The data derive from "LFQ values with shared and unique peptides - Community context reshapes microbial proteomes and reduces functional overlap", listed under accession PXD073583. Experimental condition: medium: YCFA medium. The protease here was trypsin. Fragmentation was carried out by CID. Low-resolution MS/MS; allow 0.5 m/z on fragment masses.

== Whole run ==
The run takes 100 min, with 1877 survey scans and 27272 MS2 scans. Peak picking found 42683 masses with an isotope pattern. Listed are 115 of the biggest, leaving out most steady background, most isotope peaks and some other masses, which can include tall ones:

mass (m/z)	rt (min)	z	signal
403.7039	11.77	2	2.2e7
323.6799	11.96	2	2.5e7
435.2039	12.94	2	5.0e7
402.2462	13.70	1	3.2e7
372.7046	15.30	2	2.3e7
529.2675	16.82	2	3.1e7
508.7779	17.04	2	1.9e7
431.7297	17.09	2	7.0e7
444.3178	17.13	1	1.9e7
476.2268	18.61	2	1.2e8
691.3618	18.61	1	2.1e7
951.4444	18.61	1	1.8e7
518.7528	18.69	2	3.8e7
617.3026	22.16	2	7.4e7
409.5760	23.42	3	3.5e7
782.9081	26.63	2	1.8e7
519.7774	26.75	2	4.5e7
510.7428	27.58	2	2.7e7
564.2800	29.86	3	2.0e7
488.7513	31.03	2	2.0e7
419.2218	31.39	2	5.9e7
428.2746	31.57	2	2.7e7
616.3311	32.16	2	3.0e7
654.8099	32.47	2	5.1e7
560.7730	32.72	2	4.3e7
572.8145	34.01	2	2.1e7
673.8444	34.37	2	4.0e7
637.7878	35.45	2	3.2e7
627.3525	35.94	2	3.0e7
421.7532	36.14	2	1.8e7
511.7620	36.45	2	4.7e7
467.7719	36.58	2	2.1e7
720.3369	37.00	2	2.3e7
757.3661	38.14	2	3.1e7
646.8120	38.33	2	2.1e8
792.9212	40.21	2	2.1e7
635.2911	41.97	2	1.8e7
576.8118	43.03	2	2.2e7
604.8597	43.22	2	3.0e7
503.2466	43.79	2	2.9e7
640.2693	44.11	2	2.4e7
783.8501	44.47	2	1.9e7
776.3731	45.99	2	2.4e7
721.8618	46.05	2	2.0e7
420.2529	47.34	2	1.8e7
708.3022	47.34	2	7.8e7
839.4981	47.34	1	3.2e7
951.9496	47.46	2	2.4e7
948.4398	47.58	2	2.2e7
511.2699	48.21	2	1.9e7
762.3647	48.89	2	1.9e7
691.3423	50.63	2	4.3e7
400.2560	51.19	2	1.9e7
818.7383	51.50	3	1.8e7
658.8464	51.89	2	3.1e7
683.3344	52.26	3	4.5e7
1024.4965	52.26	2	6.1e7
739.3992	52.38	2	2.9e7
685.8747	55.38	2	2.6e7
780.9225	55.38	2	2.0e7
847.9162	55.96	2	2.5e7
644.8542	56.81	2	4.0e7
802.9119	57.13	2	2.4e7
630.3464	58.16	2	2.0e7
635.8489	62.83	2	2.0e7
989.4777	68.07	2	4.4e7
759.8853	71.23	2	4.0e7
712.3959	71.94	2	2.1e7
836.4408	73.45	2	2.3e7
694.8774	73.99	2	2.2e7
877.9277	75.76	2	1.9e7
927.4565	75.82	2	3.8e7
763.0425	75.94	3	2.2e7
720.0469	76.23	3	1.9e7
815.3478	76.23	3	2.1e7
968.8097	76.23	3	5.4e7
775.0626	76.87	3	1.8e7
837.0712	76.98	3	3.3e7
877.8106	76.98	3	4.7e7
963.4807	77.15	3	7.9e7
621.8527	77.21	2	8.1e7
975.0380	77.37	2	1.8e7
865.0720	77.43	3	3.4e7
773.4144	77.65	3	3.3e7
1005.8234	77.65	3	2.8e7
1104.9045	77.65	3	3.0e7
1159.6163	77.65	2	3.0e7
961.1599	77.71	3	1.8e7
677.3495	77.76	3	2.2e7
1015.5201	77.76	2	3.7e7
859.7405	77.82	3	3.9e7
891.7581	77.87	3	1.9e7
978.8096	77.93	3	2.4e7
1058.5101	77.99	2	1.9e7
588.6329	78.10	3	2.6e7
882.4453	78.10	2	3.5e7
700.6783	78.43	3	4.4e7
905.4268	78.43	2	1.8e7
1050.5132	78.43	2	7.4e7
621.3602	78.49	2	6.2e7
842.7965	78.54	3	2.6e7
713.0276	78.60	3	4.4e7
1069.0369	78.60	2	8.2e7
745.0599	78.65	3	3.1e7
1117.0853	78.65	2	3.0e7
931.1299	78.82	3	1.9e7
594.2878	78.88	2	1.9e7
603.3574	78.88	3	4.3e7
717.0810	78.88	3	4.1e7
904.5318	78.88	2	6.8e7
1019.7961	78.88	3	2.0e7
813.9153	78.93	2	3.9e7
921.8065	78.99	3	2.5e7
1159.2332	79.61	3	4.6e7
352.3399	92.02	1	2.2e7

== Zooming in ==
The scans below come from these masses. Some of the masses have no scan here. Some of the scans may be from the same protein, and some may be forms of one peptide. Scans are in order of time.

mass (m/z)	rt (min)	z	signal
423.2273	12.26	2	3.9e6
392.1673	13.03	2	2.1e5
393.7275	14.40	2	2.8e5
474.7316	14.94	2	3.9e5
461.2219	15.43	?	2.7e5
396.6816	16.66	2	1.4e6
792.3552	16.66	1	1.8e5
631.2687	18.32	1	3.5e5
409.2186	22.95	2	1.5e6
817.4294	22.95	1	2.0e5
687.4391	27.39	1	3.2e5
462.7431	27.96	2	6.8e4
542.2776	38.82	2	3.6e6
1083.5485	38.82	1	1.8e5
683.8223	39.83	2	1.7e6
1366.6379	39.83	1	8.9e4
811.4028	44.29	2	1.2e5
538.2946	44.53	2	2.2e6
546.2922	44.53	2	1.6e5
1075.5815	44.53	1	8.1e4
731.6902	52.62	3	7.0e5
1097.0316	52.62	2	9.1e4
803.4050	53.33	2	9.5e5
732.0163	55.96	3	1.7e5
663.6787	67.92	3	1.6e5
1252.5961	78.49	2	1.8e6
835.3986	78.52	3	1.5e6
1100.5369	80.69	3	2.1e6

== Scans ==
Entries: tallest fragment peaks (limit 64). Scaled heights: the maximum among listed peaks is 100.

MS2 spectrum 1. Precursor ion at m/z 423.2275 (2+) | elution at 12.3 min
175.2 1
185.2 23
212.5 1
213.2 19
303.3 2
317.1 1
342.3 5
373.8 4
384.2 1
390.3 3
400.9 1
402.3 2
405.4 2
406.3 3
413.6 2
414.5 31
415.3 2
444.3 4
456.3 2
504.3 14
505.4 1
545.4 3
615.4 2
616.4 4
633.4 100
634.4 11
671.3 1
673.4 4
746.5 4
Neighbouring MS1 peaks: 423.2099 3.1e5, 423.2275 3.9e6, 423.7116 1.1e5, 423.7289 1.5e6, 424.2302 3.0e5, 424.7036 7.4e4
Possible peptides:
* VIENSQR	confident, 99%
Assignments:
175.2  y1
185.2  a2
213.2  b2
303.3  y2
342.3  b3
373.8  y6++
390.3  y3
414.5  p-H2O++
456.3  b4
504.3  y4
505.4  y4 iso1
615.4  y5-H2O
616.4  y5-NH3
633.4  y5
634.4  y5 iso1
746.5  y6

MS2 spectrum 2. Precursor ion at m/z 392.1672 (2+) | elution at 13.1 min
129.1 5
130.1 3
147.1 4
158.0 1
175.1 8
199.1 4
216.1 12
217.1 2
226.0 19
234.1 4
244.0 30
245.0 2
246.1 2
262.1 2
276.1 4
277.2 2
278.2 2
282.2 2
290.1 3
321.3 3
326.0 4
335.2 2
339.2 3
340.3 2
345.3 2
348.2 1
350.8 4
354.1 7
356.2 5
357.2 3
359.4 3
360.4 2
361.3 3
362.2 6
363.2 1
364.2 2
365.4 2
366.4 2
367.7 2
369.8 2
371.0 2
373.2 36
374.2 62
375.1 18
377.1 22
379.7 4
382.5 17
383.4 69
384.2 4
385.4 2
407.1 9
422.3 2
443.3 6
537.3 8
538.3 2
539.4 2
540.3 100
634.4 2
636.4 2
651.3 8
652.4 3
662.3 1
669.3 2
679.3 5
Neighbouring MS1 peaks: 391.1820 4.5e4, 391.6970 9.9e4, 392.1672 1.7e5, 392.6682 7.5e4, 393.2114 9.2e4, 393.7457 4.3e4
Possible peptides:
* EGGYSDR	possible, 50%
Assignments:
175.1  y1
216.1  a3
226.0  b3-H2O
244.0  b3
290.1  y2
377.1  y3
383.4  p-H2O++
407.1  b4
540.3  y4

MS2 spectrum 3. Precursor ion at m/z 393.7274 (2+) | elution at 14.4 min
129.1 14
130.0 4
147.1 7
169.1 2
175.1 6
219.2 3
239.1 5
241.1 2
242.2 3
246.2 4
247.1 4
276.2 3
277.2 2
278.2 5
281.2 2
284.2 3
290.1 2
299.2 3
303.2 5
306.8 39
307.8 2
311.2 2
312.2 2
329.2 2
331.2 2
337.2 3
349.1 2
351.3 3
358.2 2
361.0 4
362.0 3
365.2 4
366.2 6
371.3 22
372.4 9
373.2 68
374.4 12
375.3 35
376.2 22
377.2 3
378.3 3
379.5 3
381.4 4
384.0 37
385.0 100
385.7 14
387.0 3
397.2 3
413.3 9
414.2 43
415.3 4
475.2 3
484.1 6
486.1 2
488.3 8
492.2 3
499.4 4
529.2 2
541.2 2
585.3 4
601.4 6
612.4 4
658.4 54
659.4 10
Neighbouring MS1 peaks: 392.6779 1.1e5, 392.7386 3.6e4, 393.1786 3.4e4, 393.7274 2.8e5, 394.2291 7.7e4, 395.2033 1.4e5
Possible peptides:
* KGIDPTR	confident, 99%
Assignments:
169.1  b2-NH3
175.1  y1
276.2  y2
281.2  b3-H2O
299.2  b3
306.8  b6++
373.2  y3
374.4  y3 iso1
385.0  p-H2O++
385.7  p-NH3++
397.2  b4-NH3
414.2  b4
415.3  b4 iso1
488.3  y4
601.4  y5
612.4  b6
658.4  y6
659.4  y6 iso1

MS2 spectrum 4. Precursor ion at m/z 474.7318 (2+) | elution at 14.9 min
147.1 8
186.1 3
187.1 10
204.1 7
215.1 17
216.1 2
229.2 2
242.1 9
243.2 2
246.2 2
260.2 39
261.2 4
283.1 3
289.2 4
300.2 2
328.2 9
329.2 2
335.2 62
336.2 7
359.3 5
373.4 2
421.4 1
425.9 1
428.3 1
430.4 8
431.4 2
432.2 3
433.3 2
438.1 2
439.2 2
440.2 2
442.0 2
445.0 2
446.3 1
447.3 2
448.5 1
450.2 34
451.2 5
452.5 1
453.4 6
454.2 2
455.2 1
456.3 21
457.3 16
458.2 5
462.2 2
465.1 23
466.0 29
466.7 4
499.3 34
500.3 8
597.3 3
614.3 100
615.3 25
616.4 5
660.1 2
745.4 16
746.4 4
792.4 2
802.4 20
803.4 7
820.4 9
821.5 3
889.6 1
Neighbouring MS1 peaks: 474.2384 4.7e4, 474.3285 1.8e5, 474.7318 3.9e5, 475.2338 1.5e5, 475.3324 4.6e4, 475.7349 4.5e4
Possible peptides:
* RINDDMGK	confident, 99%
Assignments:
147.1  y1
186.1  y2-H2O
187.1  y2-NH3
204.1  y2
242.1  a2
283.1  y5++
335.2  y3
432.2  y4-H2O
450.2  y4
451.2  y4 iso1
466.0  p-H2O++
499.3  b4
500.3  b4 iso1
597.3  b5-NH3
614.3  b5
615.3  b5 iso1
745.4  b6
746.4  b6 iso1
802.4  b7
803.4  b7 iso1

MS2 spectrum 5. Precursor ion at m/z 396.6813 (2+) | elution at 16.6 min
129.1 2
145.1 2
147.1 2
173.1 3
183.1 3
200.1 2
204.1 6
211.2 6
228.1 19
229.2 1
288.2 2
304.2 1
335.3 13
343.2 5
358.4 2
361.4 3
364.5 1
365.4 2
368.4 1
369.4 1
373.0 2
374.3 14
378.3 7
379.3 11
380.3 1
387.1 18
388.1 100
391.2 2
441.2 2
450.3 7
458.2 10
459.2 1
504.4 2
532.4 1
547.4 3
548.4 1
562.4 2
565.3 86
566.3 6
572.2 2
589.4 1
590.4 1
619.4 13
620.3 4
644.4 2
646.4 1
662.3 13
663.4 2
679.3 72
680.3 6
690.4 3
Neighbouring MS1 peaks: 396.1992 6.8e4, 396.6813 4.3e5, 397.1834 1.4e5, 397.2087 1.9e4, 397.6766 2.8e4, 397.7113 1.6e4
Relative to scan 4, this peptide measures about 156.10 Da lighter. The peaks in common include that scan's y2, y3 and y4. Moved by the same mass: that scan's b4 to 343.2 (b3 here), b5 to 458.2 (b4 here).
Possible peptides:
* INDDMGK	confident, 99%
Assignments:
200.1  a2
204.1  y2
211.2  b2-NH3
228.1  b2
335.3  y3
343.2  b3
388.1  p-H2O++
441.2  b4-NH3
450.3  y4
458.2  b4
459.2  b4 iso1
565.3  y5
566.3  y5 iso1
662.3  y6-NH3
663.4  y6-NH3 iso1
679.3  y6
680.3  y6 iso1

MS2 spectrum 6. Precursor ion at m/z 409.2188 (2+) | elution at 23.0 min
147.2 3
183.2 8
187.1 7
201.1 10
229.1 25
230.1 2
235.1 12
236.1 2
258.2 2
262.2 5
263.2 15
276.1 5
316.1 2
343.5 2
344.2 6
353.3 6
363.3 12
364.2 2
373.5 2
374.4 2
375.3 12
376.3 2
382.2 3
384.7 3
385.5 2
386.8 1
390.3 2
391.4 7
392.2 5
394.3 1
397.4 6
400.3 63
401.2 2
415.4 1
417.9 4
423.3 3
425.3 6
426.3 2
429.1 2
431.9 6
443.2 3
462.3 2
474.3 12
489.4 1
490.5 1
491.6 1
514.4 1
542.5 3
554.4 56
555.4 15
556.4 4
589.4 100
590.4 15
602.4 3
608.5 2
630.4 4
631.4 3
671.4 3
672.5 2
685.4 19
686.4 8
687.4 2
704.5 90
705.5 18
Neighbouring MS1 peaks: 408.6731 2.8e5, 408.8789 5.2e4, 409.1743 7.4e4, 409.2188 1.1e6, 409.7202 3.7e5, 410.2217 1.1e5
Possible peptides:
* IDDVVEK	confident, 99%
Assignments:
147.2  y1
201.1  a2
229.1  b2
258.2  y2-H2O
276.1  y2
344.2  b3
375.3  y3
376.3  y3 iso1
400.3  p-H2O++
425.3  b4-H2O
426.3  b4-H2O iso1
443.2  b4
474.3  y4
542.5  b5
589.4  y5
590.4  y5 iso1
671.4  b6
672.5  b6 iso1
704.5  y6
705.5  y6 iso1

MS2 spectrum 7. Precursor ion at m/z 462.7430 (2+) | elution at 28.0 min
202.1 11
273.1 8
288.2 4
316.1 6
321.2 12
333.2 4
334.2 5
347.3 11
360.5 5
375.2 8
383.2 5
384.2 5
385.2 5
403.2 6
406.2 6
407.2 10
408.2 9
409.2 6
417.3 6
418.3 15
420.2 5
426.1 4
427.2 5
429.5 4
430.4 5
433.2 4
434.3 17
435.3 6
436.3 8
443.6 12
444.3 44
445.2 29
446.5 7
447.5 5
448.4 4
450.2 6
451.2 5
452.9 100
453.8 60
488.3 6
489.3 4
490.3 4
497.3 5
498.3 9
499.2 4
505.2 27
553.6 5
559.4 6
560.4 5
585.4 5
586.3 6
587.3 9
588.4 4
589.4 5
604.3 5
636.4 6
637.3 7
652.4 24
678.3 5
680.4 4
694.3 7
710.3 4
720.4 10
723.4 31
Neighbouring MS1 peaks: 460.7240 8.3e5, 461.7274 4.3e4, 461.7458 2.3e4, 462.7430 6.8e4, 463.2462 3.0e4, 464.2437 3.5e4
Possible peptides:
* SNAFAISSK	confident, 98%
Assignments:
202.1  b2
273.1  b3
321.2  y3
403.2  b4-NH3
417.3  y4-NH3
420.2  b4
434.3  y4
435.3  y4 iso1
488.3  y5-NH3
505.2  y5
586.3  b6-H2O
587.3  b6-NH3
588.4  b6-NH3 iso1
604.3  b6
652.4  y6
723.4  y7

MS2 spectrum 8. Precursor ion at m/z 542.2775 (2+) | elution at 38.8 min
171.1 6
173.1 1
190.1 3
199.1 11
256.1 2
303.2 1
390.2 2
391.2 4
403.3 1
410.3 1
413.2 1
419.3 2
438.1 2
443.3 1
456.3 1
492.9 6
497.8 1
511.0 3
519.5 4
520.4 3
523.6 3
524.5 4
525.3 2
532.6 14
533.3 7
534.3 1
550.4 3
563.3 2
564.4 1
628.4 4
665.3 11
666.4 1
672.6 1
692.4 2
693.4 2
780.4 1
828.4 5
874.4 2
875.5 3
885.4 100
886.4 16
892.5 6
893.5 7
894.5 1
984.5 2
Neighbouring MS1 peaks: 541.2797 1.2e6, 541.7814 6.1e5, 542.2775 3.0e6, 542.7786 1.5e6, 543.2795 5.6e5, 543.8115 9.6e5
Possible peptides:
* VVGYDFNAAK	confident, 99%
Assignments:
171.1  a2
199.1  b2
256.1  b3
391.2  a4
492.9  y9++
550.4  y5
665.3  y6
666.4  y6 iso1
828.4  y7
885.4  y8
886.4  y8 iso1
984.5  y9

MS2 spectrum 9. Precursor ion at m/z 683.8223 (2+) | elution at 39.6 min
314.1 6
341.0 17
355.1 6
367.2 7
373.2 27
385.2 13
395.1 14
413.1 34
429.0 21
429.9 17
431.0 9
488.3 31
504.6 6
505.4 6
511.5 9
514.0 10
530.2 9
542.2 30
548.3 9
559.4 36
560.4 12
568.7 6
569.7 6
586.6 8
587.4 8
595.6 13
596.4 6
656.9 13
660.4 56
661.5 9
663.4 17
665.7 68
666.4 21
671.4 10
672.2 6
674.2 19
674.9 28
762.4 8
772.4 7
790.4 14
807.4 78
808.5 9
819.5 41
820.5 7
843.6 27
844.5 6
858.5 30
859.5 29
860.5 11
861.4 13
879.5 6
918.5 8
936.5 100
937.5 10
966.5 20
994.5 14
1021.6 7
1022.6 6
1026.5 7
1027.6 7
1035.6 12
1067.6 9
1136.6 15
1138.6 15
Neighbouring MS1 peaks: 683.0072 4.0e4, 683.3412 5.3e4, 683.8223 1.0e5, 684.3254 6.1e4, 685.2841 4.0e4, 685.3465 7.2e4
Possible peptides:
* ETTVEFTADPEK	confident, 99%
Assignments:
314.1  b3-H2O
373.2  y3
413.1  b4-H2O
488.3  y4
542.2  b5-H2O or y5-NH3
559.4  y5
660.4  y6
661.5  y6 iso1
674.9  p-H2O++
790.4  b7-H2O or y7-NH3
807.4  y7
861.4  b8-H2O
879.5  b8
918.5  y8-H2O
936.5  y8
937.5  y8 iso1
966.5  a9
994.5  b9
1035.6  y9
1136.6  y10

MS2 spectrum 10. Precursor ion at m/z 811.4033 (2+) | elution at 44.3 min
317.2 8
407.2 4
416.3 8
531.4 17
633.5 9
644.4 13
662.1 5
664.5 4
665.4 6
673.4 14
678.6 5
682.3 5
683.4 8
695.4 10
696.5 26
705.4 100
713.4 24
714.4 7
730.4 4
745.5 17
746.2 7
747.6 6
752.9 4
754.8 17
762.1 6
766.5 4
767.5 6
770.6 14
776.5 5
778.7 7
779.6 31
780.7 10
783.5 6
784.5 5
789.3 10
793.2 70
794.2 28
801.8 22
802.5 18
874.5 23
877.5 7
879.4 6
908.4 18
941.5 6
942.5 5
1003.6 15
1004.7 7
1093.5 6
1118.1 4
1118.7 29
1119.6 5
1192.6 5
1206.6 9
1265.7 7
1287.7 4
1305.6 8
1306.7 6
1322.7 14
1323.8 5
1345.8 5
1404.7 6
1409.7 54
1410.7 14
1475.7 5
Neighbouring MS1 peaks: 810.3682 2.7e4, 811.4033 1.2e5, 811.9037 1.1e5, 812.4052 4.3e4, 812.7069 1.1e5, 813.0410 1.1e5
Possible peptides:
* IVSGM[Oxidation]DEETLDVVAK	confident, 99%
Assignments:
317.2  y3
416.3  y4
531.4  y5
633.5  y11++
644.4  y6
662.1  y12++
696.5  y13-H2O++
705.4  y13++
730.4  b7-H2O
745.5  y7
754.8  y14++
802.5  p-H2O++
874.5  y8
877.5  b8
1003.6  y9
1004.7  y9 iso1
1118.7  y10
1119.6  y10 iso1
1206.6  b11
1265.7  y11
1287.7  b12-H2O
1322.7  y12
1323.8  y12 iso1
1404.7  b13
1409.7  y13
1410.7  y13 iso1
1475.7  b14

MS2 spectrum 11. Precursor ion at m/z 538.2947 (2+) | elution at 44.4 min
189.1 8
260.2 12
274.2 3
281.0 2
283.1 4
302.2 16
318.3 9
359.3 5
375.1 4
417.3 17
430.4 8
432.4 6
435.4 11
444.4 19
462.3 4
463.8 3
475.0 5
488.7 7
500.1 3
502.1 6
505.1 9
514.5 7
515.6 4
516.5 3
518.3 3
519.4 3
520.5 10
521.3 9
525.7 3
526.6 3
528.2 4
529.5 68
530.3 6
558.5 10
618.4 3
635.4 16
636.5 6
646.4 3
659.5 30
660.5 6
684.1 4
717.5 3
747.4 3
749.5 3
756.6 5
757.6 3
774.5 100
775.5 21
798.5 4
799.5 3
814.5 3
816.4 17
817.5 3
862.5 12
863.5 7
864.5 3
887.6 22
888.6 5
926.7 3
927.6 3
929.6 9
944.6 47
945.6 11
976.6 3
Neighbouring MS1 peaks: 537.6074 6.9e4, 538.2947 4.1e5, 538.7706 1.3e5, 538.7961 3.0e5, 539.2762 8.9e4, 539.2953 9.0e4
Possible peptides:
* MGIDTQAVLK	confident, 99%
Assignments:
189.1  b2
260.2  y2
274.2  a3
302.2  b3
359.3  y3
417.3  b4
430.4  y4
435.4  y8-H2O++
444.4  y8++
518.3  b5
529.5  p-H2O++
558.5  y5
646.4  b6
659.5  y6
660.5  y6 iso1
717.5  b7
756.6  y7-H2O
757.6  y7-H2O iso1
774.5  y7
775.5  y7 iso1
798.5  b8-H2O
816.4  b8
817.5  b8 iso1
887.6  y8
888.6  y8 iso1
926.7  y9-H2O
927.6  y9-NH3
929.6  b9
944.6  y9
945.6  y9 iso1

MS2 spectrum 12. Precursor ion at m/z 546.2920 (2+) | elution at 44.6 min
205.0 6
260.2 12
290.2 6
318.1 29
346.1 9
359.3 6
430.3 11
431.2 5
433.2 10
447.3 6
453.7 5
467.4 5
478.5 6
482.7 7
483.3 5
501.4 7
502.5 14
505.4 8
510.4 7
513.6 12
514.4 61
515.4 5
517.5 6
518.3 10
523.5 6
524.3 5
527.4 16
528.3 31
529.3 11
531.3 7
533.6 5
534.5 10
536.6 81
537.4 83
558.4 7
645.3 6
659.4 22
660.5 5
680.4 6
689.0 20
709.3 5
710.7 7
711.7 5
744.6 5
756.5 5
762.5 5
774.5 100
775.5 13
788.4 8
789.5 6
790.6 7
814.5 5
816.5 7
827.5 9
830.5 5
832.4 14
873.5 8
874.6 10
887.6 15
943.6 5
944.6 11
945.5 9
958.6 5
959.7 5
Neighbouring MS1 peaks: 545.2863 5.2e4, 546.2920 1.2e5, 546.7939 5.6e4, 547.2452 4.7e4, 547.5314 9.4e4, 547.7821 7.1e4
Against scan 11, the neutral mass is about 15.99 Da heavier. The peaks in common include scan 11's y2, y3, y4, y5, y6, y7, y8 and y9. Moved by the same mass: scan 11's b2 to 205.0, b3 to 318.1, b4 to 433.2, b8 to 832.4, b9 to 945.5.
Possible peptides:
* M[Oxidation]GIDTQAVLK	confident, 99%
Assignments:
205.0  b2
260.2  y2
290.2  a3
318.1  b3
359.3  y3
430.3  y4
433.2  b4
537.4  p-H2O++
558.4  y5
645.3  b6-NH3
659.4  y6
660.5  y6 iso1
756.5  y7-H2O
774.5  y7
775.5  y7 iso1
814.5  b8-H2O
832.4  b8
887.6  y8
944.6  y9
945.5  b9

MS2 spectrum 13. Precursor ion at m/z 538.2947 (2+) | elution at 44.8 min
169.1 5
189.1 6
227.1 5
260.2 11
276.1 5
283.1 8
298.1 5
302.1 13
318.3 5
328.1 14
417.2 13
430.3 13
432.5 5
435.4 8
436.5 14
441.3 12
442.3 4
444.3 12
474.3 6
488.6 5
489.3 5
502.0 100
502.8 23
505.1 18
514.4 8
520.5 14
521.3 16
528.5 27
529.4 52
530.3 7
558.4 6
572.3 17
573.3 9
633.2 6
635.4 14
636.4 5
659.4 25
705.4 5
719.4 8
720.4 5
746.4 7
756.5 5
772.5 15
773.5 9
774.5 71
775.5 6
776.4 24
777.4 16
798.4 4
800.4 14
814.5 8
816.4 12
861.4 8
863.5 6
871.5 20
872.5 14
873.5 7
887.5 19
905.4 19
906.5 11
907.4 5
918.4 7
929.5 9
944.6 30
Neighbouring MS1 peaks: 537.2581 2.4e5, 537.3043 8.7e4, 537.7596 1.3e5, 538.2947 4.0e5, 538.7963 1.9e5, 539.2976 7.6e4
Same precursor as scan 11 and at about the same time. Recurring here: that scan's y2, y4, y5, y6, y7, y8, y8++ and y9.
Possible peptides:
* MGIDTQAVLK	confident, 99%
Assignments:
189.1  b2
260.2  y2
302.1  b3
417.2  b4
430.3  y4
444.3  y8++
529.4  p-H2O++
558.4  y5
659.4  y6
756.5  y7-H2O
774.5  y7
775.5  y7 iso1
798.4  b8-H2O
816.4  b8
887.5  y8
929.5  b9
944.6  y9

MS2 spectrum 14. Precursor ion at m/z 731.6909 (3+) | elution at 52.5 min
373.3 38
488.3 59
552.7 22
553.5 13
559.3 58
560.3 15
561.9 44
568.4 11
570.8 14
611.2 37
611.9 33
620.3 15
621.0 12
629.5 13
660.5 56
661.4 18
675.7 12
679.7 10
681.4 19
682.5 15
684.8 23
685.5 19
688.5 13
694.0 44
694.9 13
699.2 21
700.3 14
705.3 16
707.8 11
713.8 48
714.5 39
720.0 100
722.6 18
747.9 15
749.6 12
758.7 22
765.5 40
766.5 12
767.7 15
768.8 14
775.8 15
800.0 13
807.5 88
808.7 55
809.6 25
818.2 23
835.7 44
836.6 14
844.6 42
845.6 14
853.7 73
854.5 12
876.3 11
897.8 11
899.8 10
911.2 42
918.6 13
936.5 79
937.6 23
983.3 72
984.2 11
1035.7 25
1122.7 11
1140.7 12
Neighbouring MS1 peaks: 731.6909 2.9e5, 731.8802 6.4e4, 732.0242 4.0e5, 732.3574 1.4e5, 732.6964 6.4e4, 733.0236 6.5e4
Relative to scan 9, the neutral mass is about 826.42 Da heavier. The peaks in common include that scan's y3, y4, y5, y6, y7, y8 and y9.
Possible peptides:
* EVGNDAIKETTVEFTADPEK	confident, 99%
Assignments:
373.3  y3
488.3  y4
559.3  y5
560.3  y5 iso1
568.4  b6-H2O
629.5  b12++
660.5  y6
661.4  y6 iso1
681.4  b7-H2O
694.0  b13++
699.2  b7
747.9  y13++
758.7  b14-H2O++
767.7  b14++
807.5  y7
808.7  y7 iso1
818.2  b15++
853.7  b16++
897.8  y16++
911.2  b17++
918.6  y8-H2O
936.5  y8
937.6  y8 iso1
983.3  y18++
1035.7  y9

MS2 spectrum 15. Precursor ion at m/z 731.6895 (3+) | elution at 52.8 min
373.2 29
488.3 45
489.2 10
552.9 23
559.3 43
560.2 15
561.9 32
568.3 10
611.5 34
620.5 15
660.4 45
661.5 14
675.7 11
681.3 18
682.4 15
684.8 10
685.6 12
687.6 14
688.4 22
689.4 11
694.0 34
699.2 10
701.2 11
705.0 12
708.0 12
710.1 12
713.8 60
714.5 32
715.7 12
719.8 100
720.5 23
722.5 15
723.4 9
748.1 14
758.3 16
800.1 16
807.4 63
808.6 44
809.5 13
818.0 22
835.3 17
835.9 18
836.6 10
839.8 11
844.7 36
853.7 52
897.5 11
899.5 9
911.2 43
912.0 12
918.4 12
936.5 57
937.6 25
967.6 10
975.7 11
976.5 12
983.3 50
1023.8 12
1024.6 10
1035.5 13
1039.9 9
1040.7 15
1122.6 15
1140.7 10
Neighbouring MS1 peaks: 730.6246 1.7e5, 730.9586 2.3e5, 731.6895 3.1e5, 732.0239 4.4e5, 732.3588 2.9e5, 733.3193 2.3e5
The same precursor as scan 14 and at about the same time. Recurring here: scan 14's y5, y6, y7, y8, y9, y13++, y16++ and y18++.
Possible peptides:
* EVGNDAIKETTVEFTADPEK	confident, 99%
Assignments:
373.2  y3
488.3  y4
489.2  y4 iso1
559.3  y5
560.2  y5 iso1
568.3  b6-H2O
620.5  b12-H2O++
660.4  y6
661.5  y6 iso1
681.3  b7-H2O
694.0  b13++
748.1  y13++
807.4  y7
818.0  b15++
844.7  b16-H2O++
853.7  b16++
897.5  y16++
911.2  b17++
936.5  y8
937.6  y8 iso1
983.3  y18++
1035.5  y9

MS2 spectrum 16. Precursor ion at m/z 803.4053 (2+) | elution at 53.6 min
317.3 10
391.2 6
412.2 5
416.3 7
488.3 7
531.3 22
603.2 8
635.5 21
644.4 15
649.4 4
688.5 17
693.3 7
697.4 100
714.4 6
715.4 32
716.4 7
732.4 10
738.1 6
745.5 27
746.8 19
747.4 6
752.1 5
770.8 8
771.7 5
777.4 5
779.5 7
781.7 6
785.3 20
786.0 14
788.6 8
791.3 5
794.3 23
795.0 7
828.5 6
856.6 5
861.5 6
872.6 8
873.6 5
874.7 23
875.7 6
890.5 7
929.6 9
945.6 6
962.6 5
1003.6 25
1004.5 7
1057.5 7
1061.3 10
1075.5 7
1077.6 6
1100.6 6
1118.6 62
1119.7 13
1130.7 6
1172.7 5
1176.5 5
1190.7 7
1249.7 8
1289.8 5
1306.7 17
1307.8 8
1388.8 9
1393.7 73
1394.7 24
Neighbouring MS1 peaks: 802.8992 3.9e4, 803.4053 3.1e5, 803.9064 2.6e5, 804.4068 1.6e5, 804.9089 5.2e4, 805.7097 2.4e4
Compared with scan 10, this peptide measures about 16.00 Da lighter. Recurring here: that scan's y3, y4, y5, y6, y7, y8, y9 and y10. Moved by the same mass: that scan's b8 to 861.5, b11 to 1190.7, b13 to 1388.8, y11 to 1249.7, y12 to 1306.7.
Possible peptides:
* IVSGMDEETLDVVAK	confident, 99%
Assignments:
317.3  y3
416.3  y4
488.3  b5
531.3  y5
603.2  b6
644.4  y6
688.5  y13-H2O++
697.4  y13++
714.4  b7-H2O
732.4  b7
745.5  y7
794.3  p-H2O++
856.6  y8-H2O
861.5  b8
874.7  y8
875.7  y8 iso1
962.6  b9
1003.6  y9
1004.5  y9 iso1
1057.5  b10-H2O
1075.5  b10
1100.6  y10-H2O
1118.6  y10
1119.7  y10 iso1
1172.7  b11-H2O
1190.7  b11
1249.7  y11
1306.7  y12
1307.8  y12 iso1
1388.8  b13
1393.7  y13
1394.7  y13 iso1

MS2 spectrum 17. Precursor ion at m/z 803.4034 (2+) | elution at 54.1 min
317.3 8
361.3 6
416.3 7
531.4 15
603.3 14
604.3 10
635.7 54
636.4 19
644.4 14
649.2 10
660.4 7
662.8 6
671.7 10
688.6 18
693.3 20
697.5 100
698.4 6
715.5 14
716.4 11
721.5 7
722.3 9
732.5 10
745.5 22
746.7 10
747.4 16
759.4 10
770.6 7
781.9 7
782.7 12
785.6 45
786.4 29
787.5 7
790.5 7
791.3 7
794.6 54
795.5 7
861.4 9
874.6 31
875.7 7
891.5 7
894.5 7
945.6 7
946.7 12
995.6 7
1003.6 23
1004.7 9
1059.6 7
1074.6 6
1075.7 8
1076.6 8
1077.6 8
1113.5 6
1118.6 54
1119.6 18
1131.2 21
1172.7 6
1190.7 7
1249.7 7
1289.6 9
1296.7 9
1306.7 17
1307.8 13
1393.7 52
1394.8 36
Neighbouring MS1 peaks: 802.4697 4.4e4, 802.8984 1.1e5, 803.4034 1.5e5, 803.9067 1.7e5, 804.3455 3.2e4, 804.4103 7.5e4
The same precursor as scan 16. Recurring here: that scan's y7, y8, y9, y10, y11, y12, y13 and y13++.
Possible peptides:
* IVSGMDEETLDVVAK	confident, 99%
Assignments:
317.3  y3
416.3  y4
531.4  y5
603.3  b6
644.4  y6
688.6  y13-H2O++
697.5  y13++
732.5  b7
745.5  y7
746.7  y7 iso1
794.6  p-H2O++
861.4  b8
874.6  y8
875.7  y8 iso1
1003.6  y9
1004.7  y9 iso1
1075.7  b10
1118.6  y10
1119.6  y10 iso1
1172.7  b11-H2O
1190.7  b11
1249.7  y11
1289.6  b12
1306.7  y12
1307.8  y12 iso1
1393.7  y13
1394.8  y13 iso1

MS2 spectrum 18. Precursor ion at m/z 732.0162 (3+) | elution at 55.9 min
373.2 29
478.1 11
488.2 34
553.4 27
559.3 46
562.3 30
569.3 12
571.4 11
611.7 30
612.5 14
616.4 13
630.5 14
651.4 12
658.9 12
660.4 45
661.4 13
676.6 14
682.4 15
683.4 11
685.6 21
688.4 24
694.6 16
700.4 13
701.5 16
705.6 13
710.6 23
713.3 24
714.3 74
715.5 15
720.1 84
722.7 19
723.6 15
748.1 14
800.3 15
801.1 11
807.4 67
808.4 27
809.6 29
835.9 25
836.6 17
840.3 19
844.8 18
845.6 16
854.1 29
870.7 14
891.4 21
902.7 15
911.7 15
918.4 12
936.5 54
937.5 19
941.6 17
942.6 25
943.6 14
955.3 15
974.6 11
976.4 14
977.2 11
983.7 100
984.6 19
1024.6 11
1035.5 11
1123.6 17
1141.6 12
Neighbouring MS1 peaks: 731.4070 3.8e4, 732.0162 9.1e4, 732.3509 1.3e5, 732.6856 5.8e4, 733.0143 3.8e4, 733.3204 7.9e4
Relative to scan 14, the neutral mass is about 0.98 Da heavier. The peaks in common include scan 14's y4, y5, y6, y7, y8, y9, y13++ and y18++.
Possible peptides:
* EVGN[Deamidated]DAIKETTVEFTADPEK	probable, 90%
Assignments:
373.2  y3
488.2  y4
559.3  y5
571.4  b11-H2O++
660.4  y6
661.4  y6 iso1
694.6  b13++
700.4  b7
748.1  y13++
807.4  y7
808.4  y7 iso1
809.6  b15-H2O++
840.3  y15++
854.1  b16++
911.7  b17++
918.4  y8-H2O
936.5  y8
937.5  y8 iso1
983.7  y18++
1035.5  y9
1141.6  b11-H2O

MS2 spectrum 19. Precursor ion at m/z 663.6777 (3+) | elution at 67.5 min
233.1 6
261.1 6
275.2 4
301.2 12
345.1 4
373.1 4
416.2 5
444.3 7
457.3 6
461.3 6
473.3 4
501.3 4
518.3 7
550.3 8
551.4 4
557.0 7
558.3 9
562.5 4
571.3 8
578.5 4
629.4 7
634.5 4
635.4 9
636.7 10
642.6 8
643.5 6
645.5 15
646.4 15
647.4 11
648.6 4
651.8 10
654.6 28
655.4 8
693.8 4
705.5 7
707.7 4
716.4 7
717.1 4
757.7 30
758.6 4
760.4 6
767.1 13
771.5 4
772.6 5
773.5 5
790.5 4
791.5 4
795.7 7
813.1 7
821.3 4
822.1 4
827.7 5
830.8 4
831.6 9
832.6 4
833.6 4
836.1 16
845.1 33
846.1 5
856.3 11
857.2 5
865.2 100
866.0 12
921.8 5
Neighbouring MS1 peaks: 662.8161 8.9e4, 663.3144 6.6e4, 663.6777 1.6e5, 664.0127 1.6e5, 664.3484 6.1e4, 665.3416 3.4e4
Possible peptides:
* FLSQPFHVAEQFTGVPGK	confident, 99%
Assignments:
233.1  a2
261.1  b2
301.2  y3
457.3  y5
558.3  y6
635.4  y12++
642.6  b11++
705.5  y7
757.7  y14++
767.1  b13++
836.1  b15-H2O++
845.1  b15++
865.2  y16++

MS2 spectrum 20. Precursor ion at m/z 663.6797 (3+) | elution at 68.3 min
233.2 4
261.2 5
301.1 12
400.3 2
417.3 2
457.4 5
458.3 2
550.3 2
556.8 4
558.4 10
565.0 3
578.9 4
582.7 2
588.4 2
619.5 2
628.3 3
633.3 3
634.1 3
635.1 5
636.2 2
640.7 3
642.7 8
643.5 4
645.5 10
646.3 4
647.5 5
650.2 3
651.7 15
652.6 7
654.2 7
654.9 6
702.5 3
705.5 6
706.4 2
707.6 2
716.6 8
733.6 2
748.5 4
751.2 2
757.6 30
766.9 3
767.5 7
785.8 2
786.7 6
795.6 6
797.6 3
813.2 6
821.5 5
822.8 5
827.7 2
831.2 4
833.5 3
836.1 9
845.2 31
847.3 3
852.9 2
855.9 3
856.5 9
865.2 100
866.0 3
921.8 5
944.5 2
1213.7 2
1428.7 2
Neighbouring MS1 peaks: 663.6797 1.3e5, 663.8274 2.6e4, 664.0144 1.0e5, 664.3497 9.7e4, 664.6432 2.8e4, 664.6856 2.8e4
Same precursor as scan 19. The peaks in common include that scan's b13++, b15++, y3, y5, y6, y7, y14++ and y16++.
Possible peptides:
* FLSQPFHVAEQFTGVPGK	confident, 99%
Assignments:
233.2  a2
261.2  b2
301.1  y3
400.3  y4
417.3  y8++
457.4  y5
558.4  y6
578.9  b10++
705.5  y7
706.4  y7 iso1
716.6  b12++
757.6  y14++
766.9  b13++
795.6  b14++
821.5  y15++
833.5  y8
836.1  b15-H2O++
845.2  b15++
865.2  y16++
944.5  y9-H2O

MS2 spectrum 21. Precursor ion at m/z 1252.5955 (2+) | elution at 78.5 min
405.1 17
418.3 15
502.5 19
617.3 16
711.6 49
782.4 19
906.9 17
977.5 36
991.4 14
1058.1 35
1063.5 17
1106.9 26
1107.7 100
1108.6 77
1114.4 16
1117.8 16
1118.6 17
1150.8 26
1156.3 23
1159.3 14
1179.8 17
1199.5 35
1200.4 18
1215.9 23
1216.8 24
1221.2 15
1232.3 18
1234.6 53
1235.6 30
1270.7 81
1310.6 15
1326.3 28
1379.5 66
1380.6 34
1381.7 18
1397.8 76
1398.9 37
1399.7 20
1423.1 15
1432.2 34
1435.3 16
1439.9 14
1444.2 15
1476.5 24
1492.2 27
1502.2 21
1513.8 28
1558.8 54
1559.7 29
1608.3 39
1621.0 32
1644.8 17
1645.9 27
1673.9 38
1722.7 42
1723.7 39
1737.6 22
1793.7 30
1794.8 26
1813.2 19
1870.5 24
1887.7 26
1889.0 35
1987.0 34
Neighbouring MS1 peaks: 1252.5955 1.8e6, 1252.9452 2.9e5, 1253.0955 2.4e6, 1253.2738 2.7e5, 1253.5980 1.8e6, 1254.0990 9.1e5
Possible peptides:
* GFEAIVGGEMDQYPEVAFFNVGK	confident, 99%
Assignments:
405.1  b4
617.3  b6
711.6  y6
782.4  y7
991.4  b10
1107.7  y10
1108.6  y10 iso1
1150.8  y21++
1234.6  b12
1235.6  b12 iso1
1270.7  y11
1379.5  b13-H2O
1380.6  b13-H2O iso1
1397.8  b13
1513.8  y13
1644.8  y14
1722.7  b16
1723.7  b16 iso1
1793.7  b17
1794.8  b17 iso1
1887.7  y17
1987.0  y18

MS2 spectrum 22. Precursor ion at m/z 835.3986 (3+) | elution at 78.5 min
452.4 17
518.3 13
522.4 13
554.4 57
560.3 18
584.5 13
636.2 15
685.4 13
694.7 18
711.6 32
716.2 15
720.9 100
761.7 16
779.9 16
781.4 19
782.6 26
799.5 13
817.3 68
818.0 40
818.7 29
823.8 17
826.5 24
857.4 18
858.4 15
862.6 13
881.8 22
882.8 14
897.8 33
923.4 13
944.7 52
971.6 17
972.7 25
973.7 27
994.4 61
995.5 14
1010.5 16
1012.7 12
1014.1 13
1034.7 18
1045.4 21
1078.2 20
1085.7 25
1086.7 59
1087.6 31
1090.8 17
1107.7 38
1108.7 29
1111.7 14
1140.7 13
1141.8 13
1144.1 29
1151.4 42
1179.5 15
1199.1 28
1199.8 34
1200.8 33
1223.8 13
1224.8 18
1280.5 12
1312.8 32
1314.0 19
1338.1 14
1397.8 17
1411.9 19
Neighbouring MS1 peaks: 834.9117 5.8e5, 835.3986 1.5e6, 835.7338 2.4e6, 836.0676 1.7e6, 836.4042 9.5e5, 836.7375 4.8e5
Same neutral mass as scan 21, at another charge and at about the same time. Shared peaks include that scan's b13, y6, y7 and y10.
Possible peptides:
* GFEAIVGGEMDQYPEVAFFNVGK	probable, 90%
Assignments:
518.3  b5
636.2  y11++
711.6  y6
782.6  y7
881.8  y8
882.8  y8 iso1
897.8  b17++
944.7  y17++
973.7  b10-H2O
994.4  y18++
1010.5  y9
1090.8  y10-NH3
1107.7  y10
1108.7  y10 iso1
1151.4  b21++
1397.8  b13

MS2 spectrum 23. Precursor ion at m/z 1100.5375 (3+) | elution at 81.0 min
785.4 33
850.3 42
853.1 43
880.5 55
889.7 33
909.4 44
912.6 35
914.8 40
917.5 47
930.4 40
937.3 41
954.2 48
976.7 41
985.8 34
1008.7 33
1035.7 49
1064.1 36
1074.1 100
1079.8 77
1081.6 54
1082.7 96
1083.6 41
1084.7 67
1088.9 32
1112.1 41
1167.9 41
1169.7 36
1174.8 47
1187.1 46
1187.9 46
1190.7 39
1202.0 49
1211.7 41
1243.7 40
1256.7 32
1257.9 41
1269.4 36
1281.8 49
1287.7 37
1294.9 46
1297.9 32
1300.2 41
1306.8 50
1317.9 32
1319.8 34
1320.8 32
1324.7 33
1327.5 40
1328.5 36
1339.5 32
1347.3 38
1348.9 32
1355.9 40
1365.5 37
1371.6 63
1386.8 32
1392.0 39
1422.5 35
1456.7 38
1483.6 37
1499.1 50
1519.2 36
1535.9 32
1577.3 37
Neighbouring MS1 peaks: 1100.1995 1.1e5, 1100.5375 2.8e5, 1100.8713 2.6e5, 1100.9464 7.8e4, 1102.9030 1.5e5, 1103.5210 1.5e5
Possible peptides: no confident match

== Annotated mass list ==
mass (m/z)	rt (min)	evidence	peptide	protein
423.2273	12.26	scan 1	VIENSQR	UDP-N-acetyl-D-galactosamine dehydrogenase (A0A1M5XVC5)
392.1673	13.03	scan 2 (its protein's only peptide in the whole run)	EGGYSDR (uncertain)	pglX, if the peptide is right (rests on one peptide)
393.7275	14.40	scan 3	KGIDPTR	UDP-N-acetyl-D-galactosamine dehydrogenase (A0A1M5XVC5)
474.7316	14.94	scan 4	RINDDMGK	UDP-N-acetyl-D-galactosamine dehydrogenase (A0A1M5XVC5)
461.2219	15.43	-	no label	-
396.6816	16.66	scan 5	INDDMGK	UDP-N-acetyl-D-galactosamine dehydrogenase (A0A1M5XVC5)
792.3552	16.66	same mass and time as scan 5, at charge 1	INDDMGK	UDP-N-acetyl-D-galactosamine dehydrogenase (A0A1M5XVC5)
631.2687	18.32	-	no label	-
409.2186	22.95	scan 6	IDDVVEK	atpD
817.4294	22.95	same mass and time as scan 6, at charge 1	IDDVVEK	atpD
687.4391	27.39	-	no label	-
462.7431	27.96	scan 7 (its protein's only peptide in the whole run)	SNAFAISSK	mutS2 (rests on one peptide)
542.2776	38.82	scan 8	VVGYDFNAAK	UDP-N-acetyl-D-galactosamine dehydrogenase (A0A1M5XVC5)
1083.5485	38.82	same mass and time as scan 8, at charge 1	VVGYDFNAAK	UDP-N-acetyl-D-galactosamine dehydrogenase (A0A1M5XVC5)
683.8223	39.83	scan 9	ETTVEFTADPEK	UDP-N-acetyl-D-galactosamine dehydrogenase (A0A1M5XVC5)
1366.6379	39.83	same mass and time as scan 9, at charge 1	ETTVEFTADPEK	UDP-N-acetyl-D-galactosamine dehydrogenase (A0A1M5XVC5)
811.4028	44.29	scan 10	IVSGM[Oxidation]DEETLDVVAK	UDP-N-acetyl-D-galactosamine dehydrogenase (A0A1M5XVC5)
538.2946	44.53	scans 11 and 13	MGIDTQAVLK	UDP-N-acetyl-D-galactosamine dehydrogenase (A0A1M5XVC5)
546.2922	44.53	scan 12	M[Oxidation]GIDTQAVLK	UDP-N-acetyl-D-galactosamine dehydrogenase (A0A1M5XVC5)
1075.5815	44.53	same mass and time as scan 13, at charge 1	MGIDTQAVLK	UDP-N-acetyl-D-galactosamine dehydrogenase (A0A1M5XVC5)
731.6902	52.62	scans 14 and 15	EVGNDAIKETTVEFTADPEK	UDP-N-acetyl-D-galactosamine dehydrogenase (A0A1M5XVC5)
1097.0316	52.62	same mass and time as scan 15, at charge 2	EVGNDAIKETTVEFTADPEK	UDP-N-acetyl-D-galactosamine dehydrogenase (A0A1M5XVC5)
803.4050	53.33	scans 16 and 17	IVSGMDEETLDVVAK	UDP-N-acetyl-D-galactosamine dehydrogenase (A0A1M5XVC5)
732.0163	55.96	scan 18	EVGN[Deamidated]DAIKETTVEFTADPEK	UDP-N-acetyl-D-galactosamine dehydrogenase (A0A1M5XVC5)
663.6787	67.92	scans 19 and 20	FLSQPFHVAEQFTGVPGK	atpD
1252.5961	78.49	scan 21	GFEAIVGGEMDQYPEVAFFNVGK	atpD
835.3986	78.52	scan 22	GFEAIVGGEMDQYPEVAFFNVGK	atpD
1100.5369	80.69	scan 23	no label	-

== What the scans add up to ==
- Scans 1, 3, 4, 5, 8, 9, 10, 11, 12, 13, 14, 15, 16, 17 and 18: 9 peptides of UDP-N-acetyl-D-galactosamine dehydrogenase (SAMN02745229_01345, A0A1M5XVC5, Butyrivibrio fibrisolvens). These scans cover residues 36-45, 51-77, 175-189, 213-219, 236-245 and 292-299 of its 438 residues.
- Scans 6, 19, 20, 21 and 22: 3 peptides of ATP synthase subunit beta (atpD, A0A1M6DXH1, Butyrivibrio fibrisolvens). These scans cover residues 401-418 and 428-457 of its 462 residues.